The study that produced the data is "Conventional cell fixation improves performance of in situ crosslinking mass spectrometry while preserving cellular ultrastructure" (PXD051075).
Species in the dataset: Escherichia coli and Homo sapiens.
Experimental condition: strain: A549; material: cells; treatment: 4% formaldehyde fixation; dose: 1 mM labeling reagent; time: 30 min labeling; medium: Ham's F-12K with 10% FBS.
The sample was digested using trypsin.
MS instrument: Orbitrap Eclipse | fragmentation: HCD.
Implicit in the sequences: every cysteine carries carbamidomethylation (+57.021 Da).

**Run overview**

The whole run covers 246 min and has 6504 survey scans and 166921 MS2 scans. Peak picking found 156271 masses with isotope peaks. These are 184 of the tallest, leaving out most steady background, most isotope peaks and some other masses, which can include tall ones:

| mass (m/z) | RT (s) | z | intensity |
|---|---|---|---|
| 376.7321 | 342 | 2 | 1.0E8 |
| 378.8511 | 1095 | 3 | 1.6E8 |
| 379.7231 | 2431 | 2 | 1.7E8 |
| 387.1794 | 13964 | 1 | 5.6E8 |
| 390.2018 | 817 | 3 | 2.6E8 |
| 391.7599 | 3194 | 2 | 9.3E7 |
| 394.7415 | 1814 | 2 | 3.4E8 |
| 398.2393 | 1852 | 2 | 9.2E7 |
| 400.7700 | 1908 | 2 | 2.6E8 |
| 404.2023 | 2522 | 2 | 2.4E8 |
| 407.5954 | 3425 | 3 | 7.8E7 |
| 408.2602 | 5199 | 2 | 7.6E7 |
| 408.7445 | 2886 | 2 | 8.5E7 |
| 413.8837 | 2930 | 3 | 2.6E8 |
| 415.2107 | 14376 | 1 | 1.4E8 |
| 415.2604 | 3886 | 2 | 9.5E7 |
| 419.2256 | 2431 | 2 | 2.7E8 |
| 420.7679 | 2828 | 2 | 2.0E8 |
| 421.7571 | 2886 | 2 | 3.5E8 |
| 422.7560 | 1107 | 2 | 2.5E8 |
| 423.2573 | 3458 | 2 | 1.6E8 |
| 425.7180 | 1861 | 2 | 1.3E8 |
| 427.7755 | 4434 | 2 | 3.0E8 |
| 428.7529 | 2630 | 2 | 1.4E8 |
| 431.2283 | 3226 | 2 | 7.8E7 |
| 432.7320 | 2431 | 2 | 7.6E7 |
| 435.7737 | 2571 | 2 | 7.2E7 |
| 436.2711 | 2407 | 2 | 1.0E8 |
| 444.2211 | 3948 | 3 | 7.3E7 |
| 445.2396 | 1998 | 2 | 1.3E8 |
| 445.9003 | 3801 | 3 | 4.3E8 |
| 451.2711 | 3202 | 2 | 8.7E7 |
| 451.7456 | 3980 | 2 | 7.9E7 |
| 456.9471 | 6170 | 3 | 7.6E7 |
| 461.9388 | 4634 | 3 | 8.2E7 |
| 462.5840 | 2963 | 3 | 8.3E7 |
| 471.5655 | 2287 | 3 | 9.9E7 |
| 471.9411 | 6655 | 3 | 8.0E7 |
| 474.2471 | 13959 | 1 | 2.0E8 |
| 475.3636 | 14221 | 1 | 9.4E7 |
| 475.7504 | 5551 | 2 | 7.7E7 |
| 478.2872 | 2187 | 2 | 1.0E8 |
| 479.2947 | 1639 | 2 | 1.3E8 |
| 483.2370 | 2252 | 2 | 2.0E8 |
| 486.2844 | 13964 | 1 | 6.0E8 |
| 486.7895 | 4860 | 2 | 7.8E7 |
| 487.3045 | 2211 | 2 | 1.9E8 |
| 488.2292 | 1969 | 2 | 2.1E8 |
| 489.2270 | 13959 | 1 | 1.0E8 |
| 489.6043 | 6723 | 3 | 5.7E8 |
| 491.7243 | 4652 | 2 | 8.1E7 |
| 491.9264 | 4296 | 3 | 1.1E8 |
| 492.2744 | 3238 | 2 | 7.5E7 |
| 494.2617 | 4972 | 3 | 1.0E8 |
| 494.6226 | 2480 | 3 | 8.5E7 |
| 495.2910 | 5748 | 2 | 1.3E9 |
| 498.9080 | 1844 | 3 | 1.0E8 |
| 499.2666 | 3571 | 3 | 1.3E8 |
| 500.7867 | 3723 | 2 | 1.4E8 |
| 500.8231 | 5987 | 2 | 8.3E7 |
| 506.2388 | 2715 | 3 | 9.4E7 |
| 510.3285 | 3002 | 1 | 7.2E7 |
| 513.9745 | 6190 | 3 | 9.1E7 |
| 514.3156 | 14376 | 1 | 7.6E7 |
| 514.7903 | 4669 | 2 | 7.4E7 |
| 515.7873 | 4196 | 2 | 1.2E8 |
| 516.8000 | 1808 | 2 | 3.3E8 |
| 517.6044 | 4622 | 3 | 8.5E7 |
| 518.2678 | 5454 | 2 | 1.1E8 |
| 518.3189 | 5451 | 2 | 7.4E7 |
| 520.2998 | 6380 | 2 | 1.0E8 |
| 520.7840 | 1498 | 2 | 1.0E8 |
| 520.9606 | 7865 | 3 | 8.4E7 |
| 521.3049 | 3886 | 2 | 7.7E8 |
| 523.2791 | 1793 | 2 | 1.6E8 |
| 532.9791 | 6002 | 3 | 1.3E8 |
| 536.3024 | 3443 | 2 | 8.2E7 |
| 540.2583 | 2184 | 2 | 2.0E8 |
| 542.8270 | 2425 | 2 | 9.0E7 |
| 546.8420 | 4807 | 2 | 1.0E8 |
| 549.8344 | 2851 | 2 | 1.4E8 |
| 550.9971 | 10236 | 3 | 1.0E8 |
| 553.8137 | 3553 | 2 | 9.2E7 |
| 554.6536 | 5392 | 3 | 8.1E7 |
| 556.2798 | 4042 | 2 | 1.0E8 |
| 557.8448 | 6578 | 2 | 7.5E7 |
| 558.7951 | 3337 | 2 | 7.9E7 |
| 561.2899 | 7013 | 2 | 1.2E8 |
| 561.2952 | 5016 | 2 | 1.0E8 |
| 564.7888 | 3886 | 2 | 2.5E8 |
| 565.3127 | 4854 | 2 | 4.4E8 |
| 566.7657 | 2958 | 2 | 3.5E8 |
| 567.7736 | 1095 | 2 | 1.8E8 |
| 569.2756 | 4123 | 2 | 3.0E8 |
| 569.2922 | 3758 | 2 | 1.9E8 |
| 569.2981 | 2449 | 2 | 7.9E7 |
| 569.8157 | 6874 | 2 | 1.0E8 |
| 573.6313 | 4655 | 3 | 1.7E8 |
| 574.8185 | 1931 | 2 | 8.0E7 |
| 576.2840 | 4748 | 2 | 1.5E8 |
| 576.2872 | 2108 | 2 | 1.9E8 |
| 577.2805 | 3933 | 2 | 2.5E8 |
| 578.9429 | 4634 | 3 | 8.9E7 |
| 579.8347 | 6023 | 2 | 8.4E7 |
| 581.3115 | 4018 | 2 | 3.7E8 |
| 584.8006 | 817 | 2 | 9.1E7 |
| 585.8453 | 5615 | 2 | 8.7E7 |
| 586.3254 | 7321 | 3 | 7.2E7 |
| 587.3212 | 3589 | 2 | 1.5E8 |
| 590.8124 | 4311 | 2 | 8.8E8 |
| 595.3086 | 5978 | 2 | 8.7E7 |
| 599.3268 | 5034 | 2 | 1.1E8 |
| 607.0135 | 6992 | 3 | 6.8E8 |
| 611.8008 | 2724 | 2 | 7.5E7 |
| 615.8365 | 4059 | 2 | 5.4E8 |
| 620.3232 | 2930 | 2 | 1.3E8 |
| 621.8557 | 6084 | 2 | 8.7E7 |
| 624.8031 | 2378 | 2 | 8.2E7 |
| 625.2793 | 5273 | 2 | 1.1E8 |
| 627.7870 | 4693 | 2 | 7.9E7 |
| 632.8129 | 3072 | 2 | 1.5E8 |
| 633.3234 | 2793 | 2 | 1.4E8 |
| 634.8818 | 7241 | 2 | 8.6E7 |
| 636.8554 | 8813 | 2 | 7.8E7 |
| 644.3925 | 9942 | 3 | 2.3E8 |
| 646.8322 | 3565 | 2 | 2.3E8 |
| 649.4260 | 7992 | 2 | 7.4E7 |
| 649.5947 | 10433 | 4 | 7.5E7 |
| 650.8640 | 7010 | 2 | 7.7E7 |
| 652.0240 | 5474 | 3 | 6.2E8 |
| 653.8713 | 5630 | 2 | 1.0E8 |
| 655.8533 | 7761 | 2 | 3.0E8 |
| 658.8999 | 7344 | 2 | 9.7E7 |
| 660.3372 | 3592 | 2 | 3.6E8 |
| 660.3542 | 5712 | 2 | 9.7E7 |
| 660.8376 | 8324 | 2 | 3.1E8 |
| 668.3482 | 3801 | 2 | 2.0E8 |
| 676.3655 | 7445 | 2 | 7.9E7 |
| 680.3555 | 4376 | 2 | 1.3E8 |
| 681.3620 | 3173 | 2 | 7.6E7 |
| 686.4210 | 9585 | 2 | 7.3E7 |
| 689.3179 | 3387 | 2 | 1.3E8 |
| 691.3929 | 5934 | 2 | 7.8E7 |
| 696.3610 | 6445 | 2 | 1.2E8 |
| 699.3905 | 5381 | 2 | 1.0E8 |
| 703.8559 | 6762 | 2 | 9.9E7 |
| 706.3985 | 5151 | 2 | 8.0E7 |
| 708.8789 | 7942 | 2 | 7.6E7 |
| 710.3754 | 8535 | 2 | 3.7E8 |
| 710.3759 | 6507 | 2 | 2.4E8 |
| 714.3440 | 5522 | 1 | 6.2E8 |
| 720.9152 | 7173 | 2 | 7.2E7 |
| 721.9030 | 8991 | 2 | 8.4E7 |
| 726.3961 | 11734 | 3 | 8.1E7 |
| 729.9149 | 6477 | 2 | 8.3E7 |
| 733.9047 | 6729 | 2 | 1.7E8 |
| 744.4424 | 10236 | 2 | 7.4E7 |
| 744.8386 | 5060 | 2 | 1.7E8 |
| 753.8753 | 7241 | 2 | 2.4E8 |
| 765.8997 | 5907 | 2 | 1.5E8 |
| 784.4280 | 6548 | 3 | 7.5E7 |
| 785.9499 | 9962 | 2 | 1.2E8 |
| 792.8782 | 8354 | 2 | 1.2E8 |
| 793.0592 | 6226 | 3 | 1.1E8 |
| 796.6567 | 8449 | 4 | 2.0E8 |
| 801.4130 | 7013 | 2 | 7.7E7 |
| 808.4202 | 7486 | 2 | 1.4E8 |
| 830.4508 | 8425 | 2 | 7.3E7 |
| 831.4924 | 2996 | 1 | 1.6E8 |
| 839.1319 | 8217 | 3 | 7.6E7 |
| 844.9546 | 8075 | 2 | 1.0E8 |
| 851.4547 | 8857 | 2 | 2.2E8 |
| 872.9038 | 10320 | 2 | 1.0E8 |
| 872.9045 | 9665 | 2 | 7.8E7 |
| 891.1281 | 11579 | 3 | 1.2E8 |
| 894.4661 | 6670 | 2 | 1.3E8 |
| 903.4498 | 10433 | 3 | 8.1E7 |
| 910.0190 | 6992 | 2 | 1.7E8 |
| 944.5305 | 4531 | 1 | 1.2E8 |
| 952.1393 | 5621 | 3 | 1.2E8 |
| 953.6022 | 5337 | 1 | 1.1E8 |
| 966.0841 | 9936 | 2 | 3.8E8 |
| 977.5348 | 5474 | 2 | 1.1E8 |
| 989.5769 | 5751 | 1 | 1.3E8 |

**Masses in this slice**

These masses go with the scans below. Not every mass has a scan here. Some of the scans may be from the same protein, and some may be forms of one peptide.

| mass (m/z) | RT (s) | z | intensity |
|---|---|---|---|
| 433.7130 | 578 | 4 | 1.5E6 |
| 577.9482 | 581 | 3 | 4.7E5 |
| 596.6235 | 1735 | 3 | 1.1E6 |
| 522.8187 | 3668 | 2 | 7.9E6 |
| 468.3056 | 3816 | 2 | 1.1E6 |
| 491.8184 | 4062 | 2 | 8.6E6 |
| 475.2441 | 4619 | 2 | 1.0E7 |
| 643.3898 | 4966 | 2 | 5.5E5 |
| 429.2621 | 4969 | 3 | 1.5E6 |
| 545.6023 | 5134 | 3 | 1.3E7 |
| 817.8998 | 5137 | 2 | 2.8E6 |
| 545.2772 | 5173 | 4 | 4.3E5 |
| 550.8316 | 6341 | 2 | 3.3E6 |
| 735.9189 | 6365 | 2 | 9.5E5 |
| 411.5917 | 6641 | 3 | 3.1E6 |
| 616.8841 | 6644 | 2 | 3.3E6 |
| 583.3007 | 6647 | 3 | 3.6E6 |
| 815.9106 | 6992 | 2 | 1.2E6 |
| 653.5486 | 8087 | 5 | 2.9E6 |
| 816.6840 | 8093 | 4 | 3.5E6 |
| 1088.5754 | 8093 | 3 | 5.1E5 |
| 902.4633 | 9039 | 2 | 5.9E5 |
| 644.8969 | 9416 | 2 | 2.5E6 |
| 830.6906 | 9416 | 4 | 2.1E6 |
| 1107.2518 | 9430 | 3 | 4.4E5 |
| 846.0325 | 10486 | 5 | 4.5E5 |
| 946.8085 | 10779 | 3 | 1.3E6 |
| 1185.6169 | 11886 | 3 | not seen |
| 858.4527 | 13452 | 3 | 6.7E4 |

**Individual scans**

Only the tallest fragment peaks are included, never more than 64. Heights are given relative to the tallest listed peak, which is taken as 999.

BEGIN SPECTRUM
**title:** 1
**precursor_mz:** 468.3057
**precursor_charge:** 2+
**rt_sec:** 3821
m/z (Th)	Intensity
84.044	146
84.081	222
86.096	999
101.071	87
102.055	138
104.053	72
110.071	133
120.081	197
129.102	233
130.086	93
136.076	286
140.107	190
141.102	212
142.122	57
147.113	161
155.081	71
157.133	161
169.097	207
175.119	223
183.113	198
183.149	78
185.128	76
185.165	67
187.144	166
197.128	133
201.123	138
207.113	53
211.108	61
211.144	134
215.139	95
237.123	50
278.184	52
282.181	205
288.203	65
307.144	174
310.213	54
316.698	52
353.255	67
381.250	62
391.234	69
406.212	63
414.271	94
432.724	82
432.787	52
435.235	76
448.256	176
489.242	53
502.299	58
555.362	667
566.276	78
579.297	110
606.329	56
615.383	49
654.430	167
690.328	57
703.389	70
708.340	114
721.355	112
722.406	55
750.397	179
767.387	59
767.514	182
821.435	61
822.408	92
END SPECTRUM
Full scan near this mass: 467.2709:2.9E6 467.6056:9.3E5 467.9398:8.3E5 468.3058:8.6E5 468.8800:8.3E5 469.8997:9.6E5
Ions assigned:
- 86.096: Imm-L/I
- 141.102: a2
- 169.097: b2
- 175.119: y1
- 278.184: y4(2+)
- 282.181: b3
- 310.213: internal-PLV
- 353.255: a4
- 381.250: b4
- 432.787: y7(2+)
- 555.362: y4
- 654.430: y5
- 767.514: y6
Best hit: APLVPK(prop)VR
Certainty: 0.90

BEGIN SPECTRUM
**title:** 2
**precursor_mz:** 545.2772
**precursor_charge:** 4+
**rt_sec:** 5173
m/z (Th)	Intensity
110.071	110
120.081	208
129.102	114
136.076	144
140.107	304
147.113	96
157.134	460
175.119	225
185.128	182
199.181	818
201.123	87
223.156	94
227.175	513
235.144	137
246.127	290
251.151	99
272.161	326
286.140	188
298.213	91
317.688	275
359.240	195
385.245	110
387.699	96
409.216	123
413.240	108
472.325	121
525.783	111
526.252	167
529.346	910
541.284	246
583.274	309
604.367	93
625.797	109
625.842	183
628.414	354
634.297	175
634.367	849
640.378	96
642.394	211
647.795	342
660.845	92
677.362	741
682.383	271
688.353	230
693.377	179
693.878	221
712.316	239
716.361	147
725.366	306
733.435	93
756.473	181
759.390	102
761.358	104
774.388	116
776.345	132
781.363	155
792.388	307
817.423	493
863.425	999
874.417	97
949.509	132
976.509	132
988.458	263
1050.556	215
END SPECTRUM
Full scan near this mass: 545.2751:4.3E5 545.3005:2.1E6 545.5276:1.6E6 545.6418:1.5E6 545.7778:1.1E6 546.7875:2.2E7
Ions assigned:
- 110.071: Imm-H
- 120.081: Imm-F
- 136.076: Imm-Y
- 175.119: y1
- 272.161: b3
- 541.284: y5
- 625.797: y11(2+)
- 688.353: y6
- 759.390: y7
- 761.358: y14(2+)
- 874.417: y8
- 988.458: y9
Best hit: ASLSK(prop)LGDVYVNDAFGTAHR with an M+1 precursor
Certainty: 0.40

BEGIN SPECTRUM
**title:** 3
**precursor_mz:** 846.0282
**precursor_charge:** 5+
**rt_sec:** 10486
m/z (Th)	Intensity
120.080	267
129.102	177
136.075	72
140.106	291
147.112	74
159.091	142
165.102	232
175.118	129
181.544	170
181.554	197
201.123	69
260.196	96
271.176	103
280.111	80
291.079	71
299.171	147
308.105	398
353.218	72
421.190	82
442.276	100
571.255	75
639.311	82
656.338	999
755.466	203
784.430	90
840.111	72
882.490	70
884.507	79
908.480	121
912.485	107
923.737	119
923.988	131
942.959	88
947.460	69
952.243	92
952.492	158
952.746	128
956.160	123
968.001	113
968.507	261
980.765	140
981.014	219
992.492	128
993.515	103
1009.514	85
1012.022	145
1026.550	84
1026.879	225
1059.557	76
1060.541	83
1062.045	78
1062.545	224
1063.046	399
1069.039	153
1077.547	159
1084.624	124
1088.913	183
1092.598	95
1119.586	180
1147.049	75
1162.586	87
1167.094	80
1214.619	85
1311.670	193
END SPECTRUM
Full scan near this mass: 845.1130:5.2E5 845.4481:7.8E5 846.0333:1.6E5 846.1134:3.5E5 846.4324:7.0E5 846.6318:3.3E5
Ions assigned:
- 120.080: Imm-F
- 129.102: y1-H2O
- 136.075: Imm-Y
- 147.112: y1
- 260.196: y2
- 280.111: a2
- 308.105: b2
- 421.190: b3
- 755.466: y7
- 884.507: y8
- 908.480: y16(2+)
- 993.515: y27(3+)
- 1026.550: y28(3+)
- 1026.879: y28(3+)+i
- 1059.557: y29(3+)
- 1084.624: y10
Best hit: FCLDN(deam)GAK(prop)SVVLMSHLGRPDGVPMPDKYSLEPVAVELK
Certainty: 0.40

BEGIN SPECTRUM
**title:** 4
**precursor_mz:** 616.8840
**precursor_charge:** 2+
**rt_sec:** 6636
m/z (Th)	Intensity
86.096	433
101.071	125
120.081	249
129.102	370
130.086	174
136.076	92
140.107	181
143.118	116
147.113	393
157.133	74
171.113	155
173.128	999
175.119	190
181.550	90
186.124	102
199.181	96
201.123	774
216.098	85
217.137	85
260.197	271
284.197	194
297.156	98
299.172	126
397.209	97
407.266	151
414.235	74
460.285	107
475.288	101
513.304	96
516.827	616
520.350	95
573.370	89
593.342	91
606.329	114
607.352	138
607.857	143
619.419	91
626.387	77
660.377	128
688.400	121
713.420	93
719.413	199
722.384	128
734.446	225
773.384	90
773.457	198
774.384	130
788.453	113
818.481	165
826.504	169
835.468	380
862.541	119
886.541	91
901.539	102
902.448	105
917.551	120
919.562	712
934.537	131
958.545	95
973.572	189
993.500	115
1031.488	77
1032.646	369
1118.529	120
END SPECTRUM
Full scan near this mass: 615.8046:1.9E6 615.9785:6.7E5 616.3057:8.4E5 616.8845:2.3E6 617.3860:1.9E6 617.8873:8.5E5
Ions assigned:
- 86.096: Imm-L/I
- 120.081: Imm-F
- 129.102: y1-H2O
- 130.086: y1-NH3
- 143.118: internal-LG-CO
- 147.113: y1
- 171.113: internal-LG
- 173.128: a2
- 186.124: internal-GK
- 201.123: b2
- 260.197: y2
- 284.197: internal-LLG
- 407.266: y3
- 460.285: y8(2+)
- 516.827: y9(2+)
- 520.350: y4
- 573.370: y10(2+)
- 619.419: y5
- 713.420: b7
- 734.446: y6
- 826.504: b8
- 862.541: y7
- 919.562: y8
- 973.572: b9
- 1032.646: y9
Best hit: SLLGKDVLFLK
Certainty: 0.99
Another precursor seems to contribute: QSVVVLMGSLAK (2+), giving b2 216.098, b4 414.235, y5 475.288, b5 513.304, y6 606.329, b6 626.387, y7 719.413, y8 818.481, y9 917.551

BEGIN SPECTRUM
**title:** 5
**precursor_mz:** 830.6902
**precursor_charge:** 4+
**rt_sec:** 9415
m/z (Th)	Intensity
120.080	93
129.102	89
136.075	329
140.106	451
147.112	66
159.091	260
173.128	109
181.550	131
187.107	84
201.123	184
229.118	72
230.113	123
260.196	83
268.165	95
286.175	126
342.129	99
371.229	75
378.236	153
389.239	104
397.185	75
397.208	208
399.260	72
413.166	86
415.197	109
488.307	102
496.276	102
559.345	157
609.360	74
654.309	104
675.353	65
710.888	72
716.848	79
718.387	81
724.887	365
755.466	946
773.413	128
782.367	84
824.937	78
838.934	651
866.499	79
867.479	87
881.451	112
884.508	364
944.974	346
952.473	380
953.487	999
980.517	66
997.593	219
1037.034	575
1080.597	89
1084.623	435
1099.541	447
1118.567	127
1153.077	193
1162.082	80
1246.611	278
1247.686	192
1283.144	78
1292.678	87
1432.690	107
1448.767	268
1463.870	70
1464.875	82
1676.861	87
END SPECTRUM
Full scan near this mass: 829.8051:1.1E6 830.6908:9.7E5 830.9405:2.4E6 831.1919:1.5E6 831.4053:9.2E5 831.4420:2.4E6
Ions assigned:
- 129.102: y1-H2O
- 136.075: Imm-Y
- 147.112: y1
- 173.128: internal-SL-CO
- 187.107: b2
- 201.123: internal-SL
- 229.118: internal-VE
- 260.196: y2
- 268.165: b3-H2O
- 286.175: b3
- 371.229: y3-H2O
- 378.236: y7(2+)
- 389.239: y3
- 397.208: internal-PDK(prop)
- 399.260: b4
- 488.307: y4
- 496.276: internal-PVAVE
- 559.345: y5
- 609.360: internal-PVAVEL
- 675.353: b13(2+)
- 724.887: b14(2+)
- 755.466: y7
- 773.413: b15(2+)
- 838.934: b16(2+)
- 866.499: y8-H2O
- 867.479: b8
- 884.508: y8
- 944.974: b18(2+)
- 997.593: y9
- 1037.034: b19(2+)
- 1080.597: b10
- 1084.623: y10
- 1118.567: b20(2+)
- 1153.077: b21-H2O(2+)
- 1162.082: b21(2+)
- 1247.686: y11
- 1283.144: b23(2+)
- 1292.678: b12
- 1448.767: b14
- 1676.861: b16
Best hit: SVVLMSHLGRPDGVPMPDK(prop)YSLEPVAVELK
Certainty: 0.90

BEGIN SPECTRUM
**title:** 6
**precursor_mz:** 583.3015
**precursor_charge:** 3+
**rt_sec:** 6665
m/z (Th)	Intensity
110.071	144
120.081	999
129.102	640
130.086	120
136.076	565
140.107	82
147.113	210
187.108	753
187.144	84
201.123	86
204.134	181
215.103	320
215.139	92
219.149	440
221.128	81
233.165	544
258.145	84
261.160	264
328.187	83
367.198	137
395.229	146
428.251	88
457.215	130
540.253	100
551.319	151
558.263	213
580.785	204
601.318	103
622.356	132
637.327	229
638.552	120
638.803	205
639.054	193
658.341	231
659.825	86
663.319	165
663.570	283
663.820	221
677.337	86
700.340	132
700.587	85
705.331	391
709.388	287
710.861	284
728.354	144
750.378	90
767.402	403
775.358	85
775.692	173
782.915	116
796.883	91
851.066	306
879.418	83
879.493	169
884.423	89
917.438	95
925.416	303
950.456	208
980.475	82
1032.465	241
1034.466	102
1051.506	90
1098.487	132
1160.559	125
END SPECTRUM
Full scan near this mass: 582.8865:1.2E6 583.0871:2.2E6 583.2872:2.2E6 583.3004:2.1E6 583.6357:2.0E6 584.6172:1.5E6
Ions assigned:
- 120.081: Imm-F
- 129.102: y1-H2O
- 130.086: y1-NH3
- 147.113: y1
- 187.108: a2
- 215.103: b2
- 258.145: y2-H2O
- 328.187: b3
- 580.785: y10(2+)
- 601.318: y5
- 637.327: y11(2+)
- 658.341: y6
- 710.861: y12(2+)
- 767.402: y13(2+)
- 917.438: y8
- 1032.465: y9
- 1160.559: y10
Best hit: DVLFLKDCVGPEVEK
Certainty: 0.99

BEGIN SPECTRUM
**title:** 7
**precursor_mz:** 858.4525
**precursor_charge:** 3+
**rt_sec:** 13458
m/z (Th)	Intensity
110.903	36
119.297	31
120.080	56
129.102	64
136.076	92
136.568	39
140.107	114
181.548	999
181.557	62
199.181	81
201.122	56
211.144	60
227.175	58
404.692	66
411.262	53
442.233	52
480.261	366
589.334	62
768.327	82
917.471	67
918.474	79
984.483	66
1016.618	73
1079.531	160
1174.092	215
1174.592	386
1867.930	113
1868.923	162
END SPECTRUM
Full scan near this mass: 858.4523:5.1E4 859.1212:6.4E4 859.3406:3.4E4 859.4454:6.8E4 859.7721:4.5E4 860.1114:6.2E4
Ions assigned: none made
Best hit: no confident match

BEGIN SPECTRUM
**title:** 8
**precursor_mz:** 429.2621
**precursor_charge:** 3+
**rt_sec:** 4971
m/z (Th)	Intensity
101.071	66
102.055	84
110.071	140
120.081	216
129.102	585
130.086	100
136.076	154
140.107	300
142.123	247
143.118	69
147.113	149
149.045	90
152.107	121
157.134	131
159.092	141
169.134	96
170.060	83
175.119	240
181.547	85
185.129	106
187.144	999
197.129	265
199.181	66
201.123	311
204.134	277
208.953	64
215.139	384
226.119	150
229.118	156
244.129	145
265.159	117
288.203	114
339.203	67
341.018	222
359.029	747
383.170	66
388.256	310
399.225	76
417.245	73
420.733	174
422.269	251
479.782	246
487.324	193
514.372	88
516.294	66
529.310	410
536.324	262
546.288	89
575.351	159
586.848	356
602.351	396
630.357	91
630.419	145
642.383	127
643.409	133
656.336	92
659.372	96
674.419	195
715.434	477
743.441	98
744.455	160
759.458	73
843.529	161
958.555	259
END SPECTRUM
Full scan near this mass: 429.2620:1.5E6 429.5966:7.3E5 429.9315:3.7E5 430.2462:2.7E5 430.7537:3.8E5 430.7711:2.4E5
Ions assigned:
- 129.102: y1-H2O
- 130.086: y1-NH3
- 147.113: y1
- 187.144: a2
- 197.129: b2-H2O
- 201.123: internal-LD-CO
- 204.134: y2
- 215.139: b2
- 229.118: internal-LD
- 244.129: internal-DK
- 388.256: y3
- 399.225: internal-DVK(prop)
- 422.269: y7(2+)
- 479.782: y8(2+)
- 487.324: y4
- 536.324: y9(2+)
- 586.848: y10(2+)
- 602.351: y5
- 715.434: y6
- 843.529: y7
- 958.555: y8
Best hit: LTLDKLDVK(prop)GK
Certainty: 0.90

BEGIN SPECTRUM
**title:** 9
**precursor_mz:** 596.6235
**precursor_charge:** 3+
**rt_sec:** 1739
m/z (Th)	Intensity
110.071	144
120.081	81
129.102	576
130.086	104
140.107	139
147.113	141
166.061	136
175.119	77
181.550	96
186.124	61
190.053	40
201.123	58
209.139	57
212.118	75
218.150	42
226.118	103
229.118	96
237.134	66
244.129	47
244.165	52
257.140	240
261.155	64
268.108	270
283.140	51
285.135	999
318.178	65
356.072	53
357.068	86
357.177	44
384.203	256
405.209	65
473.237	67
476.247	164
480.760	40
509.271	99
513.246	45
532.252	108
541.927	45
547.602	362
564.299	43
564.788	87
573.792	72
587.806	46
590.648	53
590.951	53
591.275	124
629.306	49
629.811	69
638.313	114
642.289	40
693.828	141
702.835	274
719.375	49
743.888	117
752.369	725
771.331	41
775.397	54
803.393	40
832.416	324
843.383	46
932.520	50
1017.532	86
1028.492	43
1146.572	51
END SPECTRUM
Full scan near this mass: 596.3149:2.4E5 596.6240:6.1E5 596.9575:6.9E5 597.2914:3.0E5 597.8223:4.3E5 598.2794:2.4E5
Ions assigned:
- 110.071: Imm-H
- 120.081: Imm-F
- 129.102: y1-H2O
- 130.086: y1-NH3
- 147.113: y1
- 186.124: internal-GK
- 201.123: internal-VE-CO
- 209.139: internal-HV-CO
- 229.118: internal-VE
- 237.134: internal-HV
- 244.129: y2-NH3
- 257.140: a2
- 261.155: y2
- 285.135: b2
- 318.178: y3
- 357.177: internal-GK(prop)D
- 384.203: b3
- 405.209: y4
- 476.247: y5
- 480.760: y9(2+)
- 509.271: y10(2+)
- 513.246: b4
- 547.602: y15(3+)
- 564.788: y11-H2O(2+)
- 573.792: y11(2+)
- 590.951: precursor-NH3(3+)
- 591.275: y6
- 629.306: y12-H2O(2+)
- 629.811: y12-H2O(2+)+i
- 638.313: y12(2+)
- 642.289: b5
- 693.828: y13-H2O(2+)
- 702.835: y13(2+)
- 752.369: y14(2+)
- 771.331: b6
- 775.397: y7
- 832.416: y8
- 1017.532: y10
- 1146.572: y11
Best hit: FHVEEEGKGK(prop)DASGNK
Certainty: 0.90

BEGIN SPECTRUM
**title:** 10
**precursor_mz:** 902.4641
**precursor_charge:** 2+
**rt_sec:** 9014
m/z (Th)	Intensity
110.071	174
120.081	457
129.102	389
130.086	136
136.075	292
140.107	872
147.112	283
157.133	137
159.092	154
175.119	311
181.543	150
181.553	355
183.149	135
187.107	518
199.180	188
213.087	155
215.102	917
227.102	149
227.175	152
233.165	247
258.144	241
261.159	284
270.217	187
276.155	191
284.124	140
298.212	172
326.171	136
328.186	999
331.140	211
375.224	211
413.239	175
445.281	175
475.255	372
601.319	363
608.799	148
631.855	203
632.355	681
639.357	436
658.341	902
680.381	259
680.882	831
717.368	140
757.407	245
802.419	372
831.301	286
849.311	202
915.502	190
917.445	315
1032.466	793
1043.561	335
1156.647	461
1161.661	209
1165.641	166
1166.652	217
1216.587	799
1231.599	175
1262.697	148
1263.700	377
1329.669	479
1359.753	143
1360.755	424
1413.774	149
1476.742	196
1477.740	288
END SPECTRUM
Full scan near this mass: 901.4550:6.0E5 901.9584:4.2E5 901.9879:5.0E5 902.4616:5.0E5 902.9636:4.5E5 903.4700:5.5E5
Compared with scan 6, the neutral mass is about 56.03 Da heavier. Recurring here: that scan's b2, b3, y1, y5, y6, y8 and y9. Moved by the same mass, divided by the ion's charge: scan 6's y10 to 1216.587, y10(2+) to 608.799.
Ions assigned:
- 120.081: Imm-F
- 129.102: y1-H2O
- 130.086: y1-NH3
- 147.112: y1
- 187.107: a2
- 215.102: b2
- 227.102: internal-PE
- 233.165: internal-LF-CO
- 258.144: y2-H2O
- 261.159: internal-LF
- 270.217: internal-LK(prop)-CO
- 276.155: y2
- 284.124: internal-GPE
- 298.212: internal-LK(prop)
- 326.171: internal-PEV
- 328.186: b3
- 375.224: y3
- 413.239: internal-LK(prop)D
- 445.281: internal-FLK(prop)
- 475.255: b4
- 601.319: y5
- 608.799: y10(2+)
- 658.341: y6
- 757.407: y7
- 917.445: y8
- 1032.466: y9
- 1216.587: y10
- 1329.669: y11
- 1476.742: y12
- 1477.740: y12+i
Best hit: DVLFLK(prop)DCVGPEVEK
Certainty: 0.90

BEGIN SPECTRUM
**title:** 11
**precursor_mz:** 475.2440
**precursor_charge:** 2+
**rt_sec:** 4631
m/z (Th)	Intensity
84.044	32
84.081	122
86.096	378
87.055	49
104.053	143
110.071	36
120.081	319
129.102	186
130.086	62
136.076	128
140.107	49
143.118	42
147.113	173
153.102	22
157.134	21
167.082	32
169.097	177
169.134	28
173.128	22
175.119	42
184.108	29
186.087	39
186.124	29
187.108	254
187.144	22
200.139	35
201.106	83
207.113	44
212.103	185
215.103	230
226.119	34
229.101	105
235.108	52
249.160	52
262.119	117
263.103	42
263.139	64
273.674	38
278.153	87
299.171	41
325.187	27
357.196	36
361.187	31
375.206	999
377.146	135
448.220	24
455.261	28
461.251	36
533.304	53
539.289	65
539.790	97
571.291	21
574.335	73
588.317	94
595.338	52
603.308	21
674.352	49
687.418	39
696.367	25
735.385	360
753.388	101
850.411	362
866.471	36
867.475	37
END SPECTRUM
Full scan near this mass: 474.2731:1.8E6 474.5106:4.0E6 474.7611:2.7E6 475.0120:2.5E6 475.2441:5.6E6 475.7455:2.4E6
Ions assigned:
- 84.081: Imm-K-NH3
- 87.055: Imm-N
- 104.053: Imm-M
- 120.081: Imm-F
- 129.102: y1-H2O
- 130.086: y1-NH3
- 147.113: y1
- 187.108: a2
- 201.106: internal-PM-CO
- 215.103: b2
- 229.101: internal-PM
- 235.108: internal-DF-CO
- 262.119: internal-FN
- 263.103: internal-DF
- 278.153: y2
- 357.196: y3-H2O
- 361.187: internal-FNV
- 375.206: y3
- 377.146: internal-DFN
- 571.291: y5-NH3
- 588.317: y5
- 735.385: y6
- 850.411: y7
Best hit: VDFNVPMK
Certainty: 0.99
Another precursor seems to contribute: FKGQILMPNIGYGSNKK (4+), giving b4 461.251, y5 533.304, b5 574.335, b6 687.418, y6 696.367, y7 753.388, y8 866.471

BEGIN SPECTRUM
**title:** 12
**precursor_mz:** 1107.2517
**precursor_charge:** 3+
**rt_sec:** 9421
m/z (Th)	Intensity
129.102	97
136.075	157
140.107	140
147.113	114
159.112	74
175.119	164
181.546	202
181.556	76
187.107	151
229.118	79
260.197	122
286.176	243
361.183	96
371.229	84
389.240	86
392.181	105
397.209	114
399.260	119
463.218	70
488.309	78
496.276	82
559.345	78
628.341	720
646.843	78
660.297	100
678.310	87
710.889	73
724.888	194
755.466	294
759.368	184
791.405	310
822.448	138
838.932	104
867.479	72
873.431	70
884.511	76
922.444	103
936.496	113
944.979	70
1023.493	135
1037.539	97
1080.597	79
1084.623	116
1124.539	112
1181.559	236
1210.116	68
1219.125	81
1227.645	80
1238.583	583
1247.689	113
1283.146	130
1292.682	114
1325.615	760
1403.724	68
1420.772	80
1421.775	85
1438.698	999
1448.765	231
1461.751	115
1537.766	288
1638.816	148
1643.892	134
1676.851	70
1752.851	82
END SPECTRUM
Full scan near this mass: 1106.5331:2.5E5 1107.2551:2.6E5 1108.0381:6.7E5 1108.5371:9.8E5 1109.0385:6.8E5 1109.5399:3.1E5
The same neutral mass as scan 5, at another charge and at about the same time. The peaks in common include scan 5's y2, y3, y4, y5, y7, y8, y10 and y11.
Ions assigned:
- 129.102: y1-H2O
- 136.075: Imm-Y
- 147.113: y1
- 159.112: a2
- 187.107: b2
- 260.197: y2
- 286.176: b3
- 371.229: y3-H2O
- 389.240: y3
- 397.209: internal-PDK(prop)
- 399.260: b4
- 463.218: internal-DK(prop)Y
- 488.309: y4
- 496.276: internal-PVAVE
- 559.345: y5
- 646.843: b12(2+)
- 724.888: b14(2+)
- 755.466: y7
- 822.448: y14(2+)
- 838.932: b16(2+)
- 867.479: b8
- 884.511: y8
- 936.496: y16(2+)
- 944.979: b18(2+)
- 1080.597: b10
- 1084.623: y10
- 1210.116: b22-NH3(2+)
- 1247.689: y11
- 1283.146: b23(2+)
- 1292.682: b12
- 1420.772: a14
- 1421.775: a14+i
- 1448.765: b14
- 1643.892: y14
- 1676.851: b16
Best hit: SVVLMSHLGRPDGVPMPDK(prop)YSLEPVAVELK
Certainty: 0.90

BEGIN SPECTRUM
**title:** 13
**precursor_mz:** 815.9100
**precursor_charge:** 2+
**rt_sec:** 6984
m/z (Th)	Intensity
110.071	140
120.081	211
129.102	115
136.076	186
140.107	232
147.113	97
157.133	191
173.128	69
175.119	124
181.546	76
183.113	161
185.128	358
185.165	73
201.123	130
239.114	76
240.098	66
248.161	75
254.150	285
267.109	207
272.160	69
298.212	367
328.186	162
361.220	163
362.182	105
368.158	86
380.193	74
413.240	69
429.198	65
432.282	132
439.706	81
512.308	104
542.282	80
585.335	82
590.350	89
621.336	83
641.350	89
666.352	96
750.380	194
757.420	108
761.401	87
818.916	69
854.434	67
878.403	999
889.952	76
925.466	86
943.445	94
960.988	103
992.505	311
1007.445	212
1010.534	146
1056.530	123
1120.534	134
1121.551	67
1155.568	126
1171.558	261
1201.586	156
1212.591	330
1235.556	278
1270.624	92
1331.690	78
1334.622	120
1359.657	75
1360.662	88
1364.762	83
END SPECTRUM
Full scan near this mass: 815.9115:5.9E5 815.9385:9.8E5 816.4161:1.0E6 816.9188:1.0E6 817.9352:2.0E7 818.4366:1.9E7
Ions assigned:
- 120.081: Imm-F
- 129.102: y1-H2O
- 136.076: Imm-Y
- 147.113: y1
- 173.128: a2
- 183.113: b2-H2O
- 201.123: b2
- 248.161: y2
- 254.150: b3-H2O
- 272.160: b3
- 368.158: internal-FGY
- 432.282: y3
- 590.350: y5
- 750.380: y6
- 992.505: y8
- 1155.568: y9
- 1212.591: y10
- 1359.657: y11
- 1360.662: y11+i
Best hit: ISAFGYLECSAK(prop)TK
Certainty: 0.90

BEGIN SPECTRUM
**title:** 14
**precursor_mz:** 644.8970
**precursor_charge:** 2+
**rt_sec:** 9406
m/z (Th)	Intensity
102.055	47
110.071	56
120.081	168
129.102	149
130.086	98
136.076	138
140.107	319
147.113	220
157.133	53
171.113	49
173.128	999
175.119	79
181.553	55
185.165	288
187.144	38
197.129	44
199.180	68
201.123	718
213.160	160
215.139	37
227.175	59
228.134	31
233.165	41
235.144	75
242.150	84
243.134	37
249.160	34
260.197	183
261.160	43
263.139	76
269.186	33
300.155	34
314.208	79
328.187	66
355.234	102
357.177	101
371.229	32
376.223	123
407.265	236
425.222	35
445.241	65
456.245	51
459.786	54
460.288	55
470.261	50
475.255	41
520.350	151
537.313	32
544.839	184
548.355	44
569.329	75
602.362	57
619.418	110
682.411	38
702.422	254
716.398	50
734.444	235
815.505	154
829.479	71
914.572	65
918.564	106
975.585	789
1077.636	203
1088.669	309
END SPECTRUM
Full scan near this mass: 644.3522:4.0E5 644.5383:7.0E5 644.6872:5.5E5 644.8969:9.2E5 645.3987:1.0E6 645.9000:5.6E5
Compared with scan 4, this peptide measures about 56.03 Da heavier. Shared peaks include scan 4's b2, y1, y2, y3, y4, y5 and y6. Shifted by that mass, divided by the ion's charge: that scan's y7 to 918.564, y8 to 975.585, y9 to 1088.669, y9(2+) to 544.839.
Ions assigned:
- 120.081: Imm-F
- 129.102: y1-H2O
- 130.086: y1-NH3
- 147.113: y1
- 171.113: internal-LG
- 173.128: a2
- 185.165: internal-VL-CO
- 199.180: internal-LL-CO
- 201.123: b2
- 213.160: internal-VL
- 227.175: internal-LL
- 233.165: internal-LF-CO
- 242.150: internal-GK(prop)
- 260.197: y2
- 261.160: internal-LF
- 300.155: internal-K(prop)D
- 314.208: b3
- 328.187: internal-DVL
- 355.234: internal-LGK(prop)
- 357.177: internal-GK(prop)D
- 371.229: b4
- 376.223: b7-H2O(2+)
- 407.265: y3
- 456.245: internal-GK(prop)DV
- 459.786: y7(2+)
- 460.288: y7(2+)+i
- 470.261: internal-LGK(prop)D
- 475.255: internal-DVLF
- 520.350: y4
- 544.839: y9(2+)
- 619.418: y5
- 734.444: y6
- 918.564: y7
- 975.585: y8
- 1088.669: y9
Best hit: SLLGK(prop)DVLFLK
Certainty: 0.90

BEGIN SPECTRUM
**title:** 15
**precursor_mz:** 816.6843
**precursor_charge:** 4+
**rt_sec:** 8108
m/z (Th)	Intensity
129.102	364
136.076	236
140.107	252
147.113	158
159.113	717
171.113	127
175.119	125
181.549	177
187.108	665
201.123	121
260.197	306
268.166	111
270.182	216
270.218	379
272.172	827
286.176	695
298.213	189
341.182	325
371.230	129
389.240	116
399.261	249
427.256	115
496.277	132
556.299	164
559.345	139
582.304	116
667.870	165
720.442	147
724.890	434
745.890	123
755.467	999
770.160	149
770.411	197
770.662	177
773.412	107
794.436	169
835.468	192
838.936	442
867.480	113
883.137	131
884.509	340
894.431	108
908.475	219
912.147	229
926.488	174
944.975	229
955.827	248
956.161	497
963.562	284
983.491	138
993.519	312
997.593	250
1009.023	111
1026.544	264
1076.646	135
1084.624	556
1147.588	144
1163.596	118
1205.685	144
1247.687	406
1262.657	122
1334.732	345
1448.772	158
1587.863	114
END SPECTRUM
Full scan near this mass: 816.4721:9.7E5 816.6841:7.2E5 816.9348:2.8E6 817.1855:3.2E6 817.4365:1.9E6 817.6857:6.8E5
Relative to scan 5, this peptide measures about 56.02 Da lighter. Recurring here: scan 5's y2, y3, y5, y7, y8, y9, y10 and y11. Shifted by that mass, divided by the ion's charge: that scan's b19(2+) to 1009.023.
Ions assigned:
- 129.102: y1-H2O
- 136.076: Imm-Y
- 147.113: y1
- 159.113: a2
- 171.113: internal-LG
- 187.108: b2
- 201.123: internal-SL
- 260.197: y2
- 268.166: b3-H2O
- 270.182: internal-VAV
- 286.176: b3
- 341.182: internal-PDK
- 371.230: y3-H2O
- 389.240: y3
- 399.261: b4
- 496.277: internal-PVAVE
- 559.345: y5
- 724.890: b14(2+)
- 755.467: y7
- 770.160: y28(4+)
- 770.411: y28(4+)+i
- 770.662: y28(4+)+2i
- 773.412: b15(2+)
- 794.436: y14(2+)
- 838.936: b16(2+)
- 867.480: b8
- 883.137: y24(3+)
- 884.509: y8
- 908.475: y16(2+)
- 912.147: y25(3+)
- 944.975: b18(2+)
- 955.827: y26(3+)
- 956.161: y26(3+)+i
- 993.519: y27(3+)
- 997.593: y9
- 1009.023: b19(2+)
- 1026.544: y28(3+)
- 1084.624: y10
- 1247.687: y11
- 1448.772: b14
- 1587.863: y14
Best hit: SVVLMSHLGRPDGVPMPDKYSLEPVAVELK
Certainty: 0.99

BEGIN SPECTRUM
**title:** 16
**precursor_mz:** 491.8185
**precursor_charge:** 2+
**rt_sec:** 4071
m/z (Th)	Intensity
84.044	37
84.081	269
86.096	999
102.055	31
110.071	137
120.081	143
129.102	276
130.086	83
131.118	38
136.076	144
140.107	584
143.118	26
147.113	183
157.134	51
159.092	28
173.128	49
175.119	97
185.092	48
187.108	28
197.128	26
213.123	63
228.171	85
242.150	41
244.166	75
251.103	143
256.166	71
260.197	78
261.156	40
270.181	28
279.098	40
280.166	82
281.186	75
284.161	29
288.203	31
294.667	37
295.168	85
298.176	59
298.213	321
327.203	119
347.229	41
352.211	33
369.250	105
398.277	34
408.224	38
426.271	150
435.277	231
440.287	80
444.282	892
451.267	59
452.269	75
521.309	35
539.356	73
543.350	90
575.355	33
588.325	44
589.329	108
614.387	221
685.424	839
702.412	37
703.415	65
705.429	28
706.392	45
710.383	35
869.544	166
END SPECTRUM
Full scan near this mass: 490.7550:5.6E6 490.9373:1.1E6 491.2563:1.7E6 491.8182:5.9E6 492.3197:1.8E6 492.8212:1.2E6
Ions assigned:
- 84.081: Imm-K-NH3
- 86.096: Imm-L/I
- 129.102: y1-H2O
- 130.086: y1-NH3
- 147.113: y1
- 185.092: internal-PS
- 197.128: internal-VP
- 228.171: internal-K(prop)A-CO
- 242.150: internal-AAV
- 256.166: internal-K(prop)A
- 260.197: y2
- 270.181: b5(2+)
- 280.166: internal-PSI-H2O
- 281.186: b2-NH3
- 284.161: internal-VPS
- 298.176: internal-PSI
- 298.213: b2
- 327.203: internal-K(prop)AA
- 347.229: y3
- 369.250: b3
- 426.271: y4-H2O
- 435.277: y8(2+)
- 440.287: b4
- 444.282: y4
- 539.356: b5
- 543.350: y5
- 614.387: y6
- 685.424: y7
- 705.429: b7-H2O
- 869.544: y8
Best hit: IK(prop)AAVPSIK
Certainty: 0.90

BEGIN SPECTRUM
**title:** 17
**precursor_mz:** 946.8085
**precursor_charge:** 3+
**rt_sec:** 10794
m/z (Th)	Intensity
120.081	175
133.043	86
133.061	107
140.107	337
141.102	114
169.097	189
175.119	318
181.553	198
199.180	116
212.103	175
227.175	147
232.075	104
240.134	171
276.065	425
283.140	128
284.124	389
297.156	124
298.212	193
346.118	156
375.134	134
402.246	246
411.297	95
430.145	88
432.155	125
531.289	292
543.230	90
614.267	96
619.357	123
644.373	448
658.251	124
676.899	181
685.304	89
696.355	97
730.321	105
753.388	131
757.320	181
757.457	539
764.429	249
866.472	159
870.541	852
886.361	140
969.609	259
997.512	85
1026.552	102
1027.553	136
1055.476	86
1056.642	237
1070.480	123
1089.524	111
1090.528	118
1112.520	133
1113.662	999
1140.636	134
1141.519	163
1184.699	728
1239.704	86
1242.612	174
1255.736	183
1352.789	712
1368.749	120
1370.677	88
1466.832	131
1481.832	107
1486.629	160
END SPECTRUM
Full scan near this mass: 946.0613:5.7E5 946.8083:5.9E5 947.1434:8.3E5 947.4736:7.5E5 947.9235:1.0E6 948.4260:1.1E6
Ions assigned:
- 133.043: Imm-C(cam)
- 141.102: internal-PA-CO
- 169.097: internal-PA
- 175.119: y1
- 199.180: internal-IL-CO
- 212.103: internal-NP
- 227.175: internal-IL
- 232.075: internal-AC
- 240.134: internal-PAA
- 276.065: b2
- 283.140: internal-ANP
- 284.124: internal-GPE
- 297.156: internal-PAAG
- 346.118: internal-CAN
- 375.134: b3
- 402.246: y3
- 432.155: b4
- 531.289: y4
- 644.373: y5
- 658.251: b6
- 676.899: y13(2+)
- 757.320: b7
- 757.457: y6
- 870.541: y7
- 886.361: b8
- 969.609: y8
- 1056.642: y9
- 1070.480: b9
- 1089.524: b21-NH3(2+)
- 1113.662: y10
- 1141.519: b10
- 1184.699: y11
- 1255.736: y12
- 1352.789: y13
- 1466.832: y14
- 1486.629: b13
Best hit: DCVGPEVEK(prop)ACANPAAGSVILLENLR
Certainty: 0.90

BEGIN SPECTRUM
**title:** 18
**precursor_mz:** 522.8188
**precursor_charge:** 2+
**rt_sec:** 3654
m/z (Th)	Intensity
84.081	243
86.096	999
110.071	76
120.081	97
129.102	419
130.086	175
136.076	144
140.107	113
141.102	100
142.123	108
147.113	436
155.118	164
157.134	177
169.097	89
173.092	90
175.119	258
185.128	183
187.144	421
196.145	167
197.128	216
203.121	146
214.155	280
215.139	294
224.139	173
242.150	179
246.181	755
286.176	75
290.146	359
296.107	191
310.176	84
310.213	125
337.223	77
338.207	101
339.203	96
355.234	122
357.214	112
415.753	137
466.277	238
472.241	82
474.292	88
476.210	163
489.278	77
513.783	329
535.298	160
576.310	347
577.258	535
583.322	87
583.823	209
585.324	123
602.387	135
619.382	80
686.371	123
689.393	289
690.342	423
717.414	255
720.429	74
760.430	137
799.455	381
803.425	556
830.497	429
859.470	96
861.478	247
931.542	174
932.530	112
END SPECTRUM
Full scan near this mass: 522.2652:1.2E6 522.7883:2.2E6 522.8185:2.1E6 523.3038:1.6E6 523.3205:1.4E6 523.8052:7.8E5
Against scan 8, this peptide measures about 241.14 Da lighter. The peaks in common include scan 8's b2 and y1. Shifted by that mass, divided by the ion's charge: scan 8's y4 to 246.181 (y2 here), y6 to 474.292 (y4 here), y7 to 602.387 (y5 here), y8 to 717.414 (y6 here), y9(2+) to 415.753 (y7(2+) here).
Ions assigned:
- 84.081: Imm-K-NH3
- 86.096: Imm-L/I
- 129.102: y1-H2O
- 130.086: y1-NH3
- 147.113: y1
- 187.144: a2
- 197.128: b2-H2O
- 215.139: b2
- 246.181: y2
- 286.176: b5(2+)
- 310.213: b3-H2O
- 357.214: internal-LDK
- 415.753: y7(2+)
- 466.277: y8(2+)
- 472.241: internal-DKLD
- 474.292: y4
- 602.387: y5
- 717.414: y6
- 799.455: b7
- 830.497: y7
- 931.542: y8
Best hit: LTLDKLDVK
Certainty: 0.99
Another precursor seems to contribute: QLLLTADDR (2+), giving y1 175.119, b2 242.150, y2 290.146, b3 355.234, y4 476.210, y5 577.258, y6 690.342, y7 803.425

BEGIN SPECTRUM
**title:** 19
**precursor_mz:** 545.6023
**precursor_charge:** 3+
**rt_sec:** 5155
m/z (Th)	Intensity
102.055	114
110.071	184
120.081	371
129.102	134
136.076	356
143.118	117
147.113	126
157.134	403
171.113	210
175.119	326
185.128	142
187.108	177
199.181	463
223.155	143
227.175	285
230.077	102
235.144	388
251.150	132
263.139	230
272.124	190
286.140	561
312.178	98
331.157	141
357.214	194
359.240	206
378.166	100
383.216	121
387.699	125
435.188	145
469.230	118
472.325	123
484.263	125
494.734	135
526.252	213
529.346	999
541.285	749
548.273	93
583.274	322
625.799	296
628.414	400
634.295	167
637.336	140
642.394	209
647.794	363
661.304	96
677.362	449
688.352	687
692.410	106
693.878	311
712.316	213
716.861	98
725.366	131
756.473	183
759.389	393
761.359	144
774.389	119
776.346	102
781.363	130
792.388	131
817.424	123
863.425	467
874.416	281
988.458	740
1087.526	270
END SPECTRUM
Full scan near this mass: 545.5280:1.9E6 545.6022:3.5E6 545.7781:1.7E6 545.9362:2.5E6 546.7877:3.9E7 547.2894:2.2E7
Ions assigned:
- 110.071: Imm-H
- 120.081: Imm-F
- 136.076: Imm-Y
- 143.118: a2
- 171.113: b2
- 175.119: y1
- 272.124: internal-GDV
- 286.140: b3
- 312.178: y2
- 378.166: internal-DVY
- 383.216: y3
- 435.188: internal-GDVY
- 484.263: y4
- 494.734: y9(2+)
- 541.285: y5
- 548.273: b5
- 625.799: y11(2+)
- 688.352: y6
- 759.389: y7
- 761.359: y14(2+)
- 874.416: y8
- 988.458: y9
- 1087.526: y10
Best hit: LGDVYVNDAFGTAHR
Certainty: 0.99
Another precursor seems to contribute: HIDSAHLYNNEEQVGLAIR (4+), giving b2 251.150, y3 359.240, y4 472.325, y5 529.346, y6 628.414, b6 661.304, y7 756.473, b7 774.389

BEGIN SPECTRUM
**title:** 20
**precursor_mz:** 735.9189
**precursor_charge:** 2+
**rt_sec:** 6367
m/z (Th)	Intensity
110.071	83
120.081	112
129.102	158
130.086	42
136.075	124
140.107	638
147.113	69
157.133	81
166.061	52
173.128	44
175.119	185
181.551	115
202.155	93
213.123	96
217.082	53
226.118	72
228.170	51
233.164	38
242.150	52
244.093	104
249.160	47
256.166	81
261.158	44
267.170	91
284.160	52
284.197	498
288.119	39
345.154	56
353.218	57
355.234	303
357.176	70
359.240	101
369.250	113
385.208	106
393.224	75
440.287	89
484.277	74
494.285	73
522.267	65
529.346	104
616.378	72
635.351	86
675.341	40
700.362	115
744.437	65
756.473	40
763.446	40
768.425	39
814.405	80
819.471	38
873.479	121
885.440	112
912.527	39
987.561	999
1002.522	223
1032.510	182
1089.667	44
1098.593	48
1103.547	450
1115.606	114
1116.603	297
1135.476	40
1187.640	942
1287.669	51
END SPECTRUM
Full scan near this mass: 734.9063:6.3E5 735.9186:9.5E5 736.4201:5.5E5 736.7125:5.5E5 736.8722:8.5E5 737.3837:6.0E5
Ions assigned:
- 120.081: Imm-F
- 175.119: y1
- 228.170: internal-K(prop)A-CO
- 256.166: internal-K(prop)A
- 267.170: b2-NH3
- 284.197: b2
- 353.218: internal-PAK(prop)
- 355.234: b3
- 369.250: internal-AK(prop)I
- 385.208: internal-K(prop)AE
- 393.224: y3
- 484.277: b4
- 494.285: y8(2+)
- 522.267: y4
- 635.351: y5
- 819.471: y6
- 873.479: y7-NH3
- 987.561: y8
- 1098.593: y9-H2O
- 1116.603: y9
- 1187.640: y10
Best hit: VK(prop)AEPAK(prop)IEAFR
Certainty: 0.90

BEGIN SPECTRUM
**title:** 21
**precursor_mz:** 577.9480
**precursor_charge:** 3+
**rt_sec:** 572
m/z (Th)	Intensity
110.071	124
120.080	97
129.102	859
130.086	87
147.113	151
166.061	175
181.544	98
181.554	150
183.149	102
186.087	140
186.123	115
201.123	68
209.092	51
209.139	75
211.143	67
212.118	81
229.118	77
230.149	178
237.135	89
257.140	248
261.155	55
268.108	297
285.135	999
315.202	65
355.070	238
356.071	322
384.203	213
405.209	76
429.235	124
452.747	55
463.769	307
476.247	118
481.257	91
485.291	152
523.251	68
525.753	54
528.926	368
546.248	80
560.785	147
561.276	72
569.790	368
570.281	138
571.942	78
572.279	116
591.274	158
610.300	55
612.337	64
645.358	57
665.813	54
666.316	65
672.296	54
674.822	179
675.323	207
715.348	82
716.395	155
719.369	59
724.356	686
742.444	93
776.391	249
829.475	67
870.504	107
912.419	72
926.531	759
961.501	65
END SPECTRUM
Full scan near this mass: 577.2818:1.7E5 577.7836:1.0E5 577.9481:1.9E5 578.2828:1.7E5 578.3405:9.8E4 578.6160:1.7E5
Relative to scan 9, this peptide measures about 56.03 Da lighter. Shared peaks include that scan's b2, b3, y1, y2, y4, y5 and y6. Moved by the same mass, divided by the ion's charge: scan 9's y7 to 719.369, y8 to 776.391, y9(2+) to 452.747, y10 to 961.501, y10(2+) to 481.257.
Ions assigned:
- 110.071: Imm-H
- 120.080: Imm-F
- 129.102: y1-H2O
- 130.086: y1-NH3
- 147.113: y1
- 257.140: a2
- 261.155: y2
- 285.135: b2
- 384.203: b3
- 405.209: y4
- 452.747: y9(2+)
- 476.247: y5
- 481.257: y10(2+)
- 528.926: y15(3+)
- 571.942: precursor-H2O(3+)
- 572.279: precursor-H2O(3+)+i
- 591.274: y6
- 610.300: y12(2+)
- 665.813: y13-H2O(2+)
- 666.316: y13-H2O(2+)+i
- 674.822: y13(2+)
- 675.323: y13(2+)+i
- 715.348: y14-H2O(2+)
- 719.369: y7
- 724.356: y14(2+)
- 776.391: y8
- 961.501: y10
Best hit: FHVEEEGKGKDASGNK
Certainty: 0.99
Another precursor seems to contribute: TKPLATTQPAK (2+), giving b2 230.149, y3 315.202, y6 645.358, y7 716.395, y8 829.475, y9 926.531

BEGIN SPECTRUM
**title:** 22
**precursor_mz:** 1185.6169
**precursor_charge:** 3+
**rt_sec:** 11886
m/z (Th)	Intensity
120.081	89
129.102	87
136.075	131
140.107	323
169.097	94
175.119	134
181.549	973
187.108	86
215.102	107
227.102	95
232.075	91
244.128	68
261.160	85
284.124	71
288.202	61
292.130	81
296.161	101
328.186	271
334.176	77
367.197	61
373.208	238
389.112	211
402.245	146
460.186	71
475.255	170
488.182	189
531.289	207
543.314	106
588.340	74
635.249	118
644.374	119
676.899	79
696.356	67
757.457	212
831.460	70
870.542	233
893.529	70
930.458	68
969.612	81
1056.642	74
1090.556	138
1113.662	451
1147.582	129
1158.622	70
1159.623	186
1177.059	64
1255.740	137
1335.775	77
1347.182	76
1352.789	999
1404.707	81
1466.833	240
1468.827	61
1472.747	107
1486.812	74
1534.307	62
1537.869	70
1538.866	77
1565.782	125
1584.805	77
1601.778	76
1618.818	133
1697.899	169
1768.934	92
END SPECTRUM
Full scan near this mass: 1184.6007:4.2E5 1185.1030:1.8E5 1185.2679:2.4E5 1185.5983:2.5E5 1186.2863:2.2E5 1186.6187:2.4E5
Ions assigned:
- 120.081: Imm-F
- 169.097: internal-PA
- 175.119: y1
- 187.108: a2
- 215.102: b2
- 227.102: internal-PE
- 232.075: internal-AC
- 244.128: internal-KD
- 261.160: internal-LF
- 284.124: internal-GPE
- 288.202: y2
- 328.186: b3
- 402.245: y3
- 475.255: b4
- 531.289: y4
- 588.340: b5
- 644.374: y5
- 676.899: y13(2+)
- 757.457: y6
- 831.460: b7
- 870.542: y7
- 969.612: y8
- 1056.642: y9
- 1090.556: b9
- 1113.662: y10
- 1147.582: b10
- 1177.059: b21-NH3(2+)
- 1255.740: y12
- 1335.775: y13-NH3
- 1352.789: y13
- 1466.833: y14
- 1472.747: b13
- 1537.869: y15
- 1538.866: y15+i
- 1601.778: b14
- 1697.899: y16
- 1768.934: y17
Best hit: DVLFLKDCVGPEVEK(prop)ACANPAAGSVILLENLR with an M+1 precursor
Certainty: 0.90

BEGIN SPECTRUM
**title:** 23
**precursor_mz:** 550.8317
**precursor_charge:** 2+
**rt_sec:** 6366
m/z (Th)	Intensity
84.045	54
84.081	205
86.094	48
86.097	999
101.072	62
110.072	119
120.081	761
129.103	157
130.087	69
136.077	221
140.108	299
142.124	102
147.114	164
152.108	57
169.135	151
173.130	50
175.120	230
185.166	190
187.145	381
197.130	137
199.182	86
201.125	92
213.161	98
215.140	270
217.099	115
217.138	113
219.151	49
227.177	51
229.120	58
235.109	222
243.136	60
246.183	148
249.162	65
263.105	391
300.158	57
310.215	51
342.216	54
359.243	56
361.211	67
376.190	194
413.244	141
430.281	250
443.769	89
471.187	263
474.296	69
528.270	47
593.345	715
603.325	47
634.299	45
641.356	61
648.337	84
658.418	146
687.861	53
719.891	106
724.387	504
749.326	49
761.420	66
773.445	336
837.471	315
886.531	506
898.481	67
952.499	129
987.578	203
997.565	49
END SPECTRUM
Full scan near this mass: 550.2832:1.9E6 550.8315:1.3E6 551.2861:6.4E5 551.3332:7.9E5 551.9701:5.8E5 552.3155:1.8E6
Compared with scan 18, this peptide measures about 56.03 Da heavier. The peaks in common include that scan's b2, y1, y2 and y4. Moved by the same mass, divided by the ion's charge: that scan's y5 to 658.418, y6 to 773.445, y7 to 886.531, y7(2+) to 443.769, y8 to 987.578.
Ions assigned:
- 84.081: Imm-K-NH3
- 86.097: Imm-L/I
- 129.103: y1-H2O
- 130.087: y1-NH3
- 147.114: y1
- 187.145: a2
- 197.130: b2-H2O
- 215.140: b2
- 246.183: y2
- 310.215: b3-H2O
- 361.211: y3
- 413.244: internal-LDK(prop)
- 443.769: y7(2+)
- 474.296: y4
- 528.270: internal-DK(prop)LD
- 658.418: y5
- 773.445: y6
- 837.471: b7-H2O
- 886.531: y7
- 987.578: y8
Best hit: LTLDK(prop)LDVK
Certainty: 0.90

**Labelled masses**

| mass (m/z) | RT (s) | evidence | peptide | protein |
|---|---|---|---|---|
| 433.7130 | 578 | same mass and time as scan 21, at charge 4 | FHVEEEGKGKDASGNK | PGK1 |
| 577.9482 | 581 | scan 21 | FHVEEEGKGKDASGNK | PGK1 |
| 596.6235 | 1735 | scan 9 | FHVEEEGKGK(prop)DASGNK | PGK1 |
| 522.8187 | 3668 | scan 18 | LTLDKLDVK | PGK1 |
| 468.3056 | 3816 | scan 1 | APLVPK(prop)VR | MRPL16 |
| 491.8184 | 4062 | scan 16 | IK(prop)AAVPSIK | PGK1 |
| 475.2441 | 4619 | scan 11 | VDFNVPMK | PGK1 (or a close relative) |
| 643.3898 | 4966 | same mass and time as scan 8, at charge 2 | LTLDKLDVK(prop)GK | PGK1 |
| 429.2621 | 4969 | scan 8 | LTLDKLDVK(prop)GK | PGK1 |
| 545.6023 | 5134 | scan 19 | LGDVYVNDAFGTAHR | PGK1 (or a close relative) |
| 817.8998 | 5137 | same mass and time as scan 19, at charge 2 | LGDVYVNDAFGTAHR | PGK1 (or a close relative) |
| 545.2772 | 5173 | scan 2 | ASLSK(prop)LGDVYVNDAFGTAHR with an M+1 precursor (only a guess) | PGK1 (or a close relative), if the peptide is right |
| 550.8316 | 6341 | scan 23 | LTLDK(prop)LDVK | PGK1 |
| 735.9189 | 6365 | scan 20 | VK(prop)AEPAK(prop)IEAFR | PGK1 |
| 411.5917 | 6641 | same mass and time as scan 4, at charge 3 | SLLGKDVLFLK | PGK1 (or a close relative) |
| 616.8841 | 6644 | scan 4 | SLLGKDVLFLK | PGK1 (or a close relative) |
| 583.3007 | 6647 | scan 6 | DVLFLKDCVGPEVEK | PGK1 |
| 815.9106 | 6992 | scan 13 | ISAFGYLECSAK(prop)TK | RHOC |
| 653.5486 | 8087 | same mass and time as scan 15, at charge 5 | SVVLMSHLGRPDGVPMPDKYSLEPVAVELK | PGK1 |
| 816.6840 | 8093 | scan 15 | SVVLMSHLGRPDGVPMPDKYSLEPVAVELK | PGK1 |
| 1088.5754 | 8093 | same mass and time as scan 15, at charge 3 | SVVLMSHLGRPDGVPMPDKYSLEPVAVELK | PGK1 |
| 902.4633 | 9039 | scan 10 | DVLFLK(prop)DCVGPEVEK | PGK1 |
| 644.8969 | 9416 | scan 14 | SLLGK(prop)DVLFLK | PGK1 (or a close relative) |
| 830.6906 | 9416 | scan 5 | SVVLMSHLGRPDGVPMPDK(prop)YSLEPVAVELK | PGK1 |
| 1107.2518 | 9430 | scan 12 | SVVLMSHLGRPDGVPMPDK(prop)YSLEPVAVELK | PGK1 |
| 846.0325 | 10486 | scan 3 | FCLDN(deam)GAK(prop)SVVLMSHLGRPDGVPMPDKYSLEPVAVELK (only a guess) | PGK1, if the peptide is right |
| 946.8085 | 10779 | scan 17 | DCVGPEVEK(prop)ACANPAAGSVILLENLR | PGK1 |
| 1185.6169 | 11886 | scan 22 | DVLFLKDCVGPEVEK(prop)ACANPAAGSVILLENLR with an M+1 precursor | PGK1 |
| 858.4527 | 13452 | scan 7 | unknown | - |

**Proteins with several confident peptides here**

- Scans 4, 5, 6, 8, 9, 10, 11, 12, 14, 15, 16, 17, 18, 19, 20, 21, 22 and 23: 12 peptides of Phosphoglycerate kinase 1 (PGK1, P00558). These scans cover residues 7-17, 23-30, 40-48, 57-151 and 157-171 of its 417 residues. 3 of the peptides could also come from a close relative. Scans 2 and 3 may belong here too.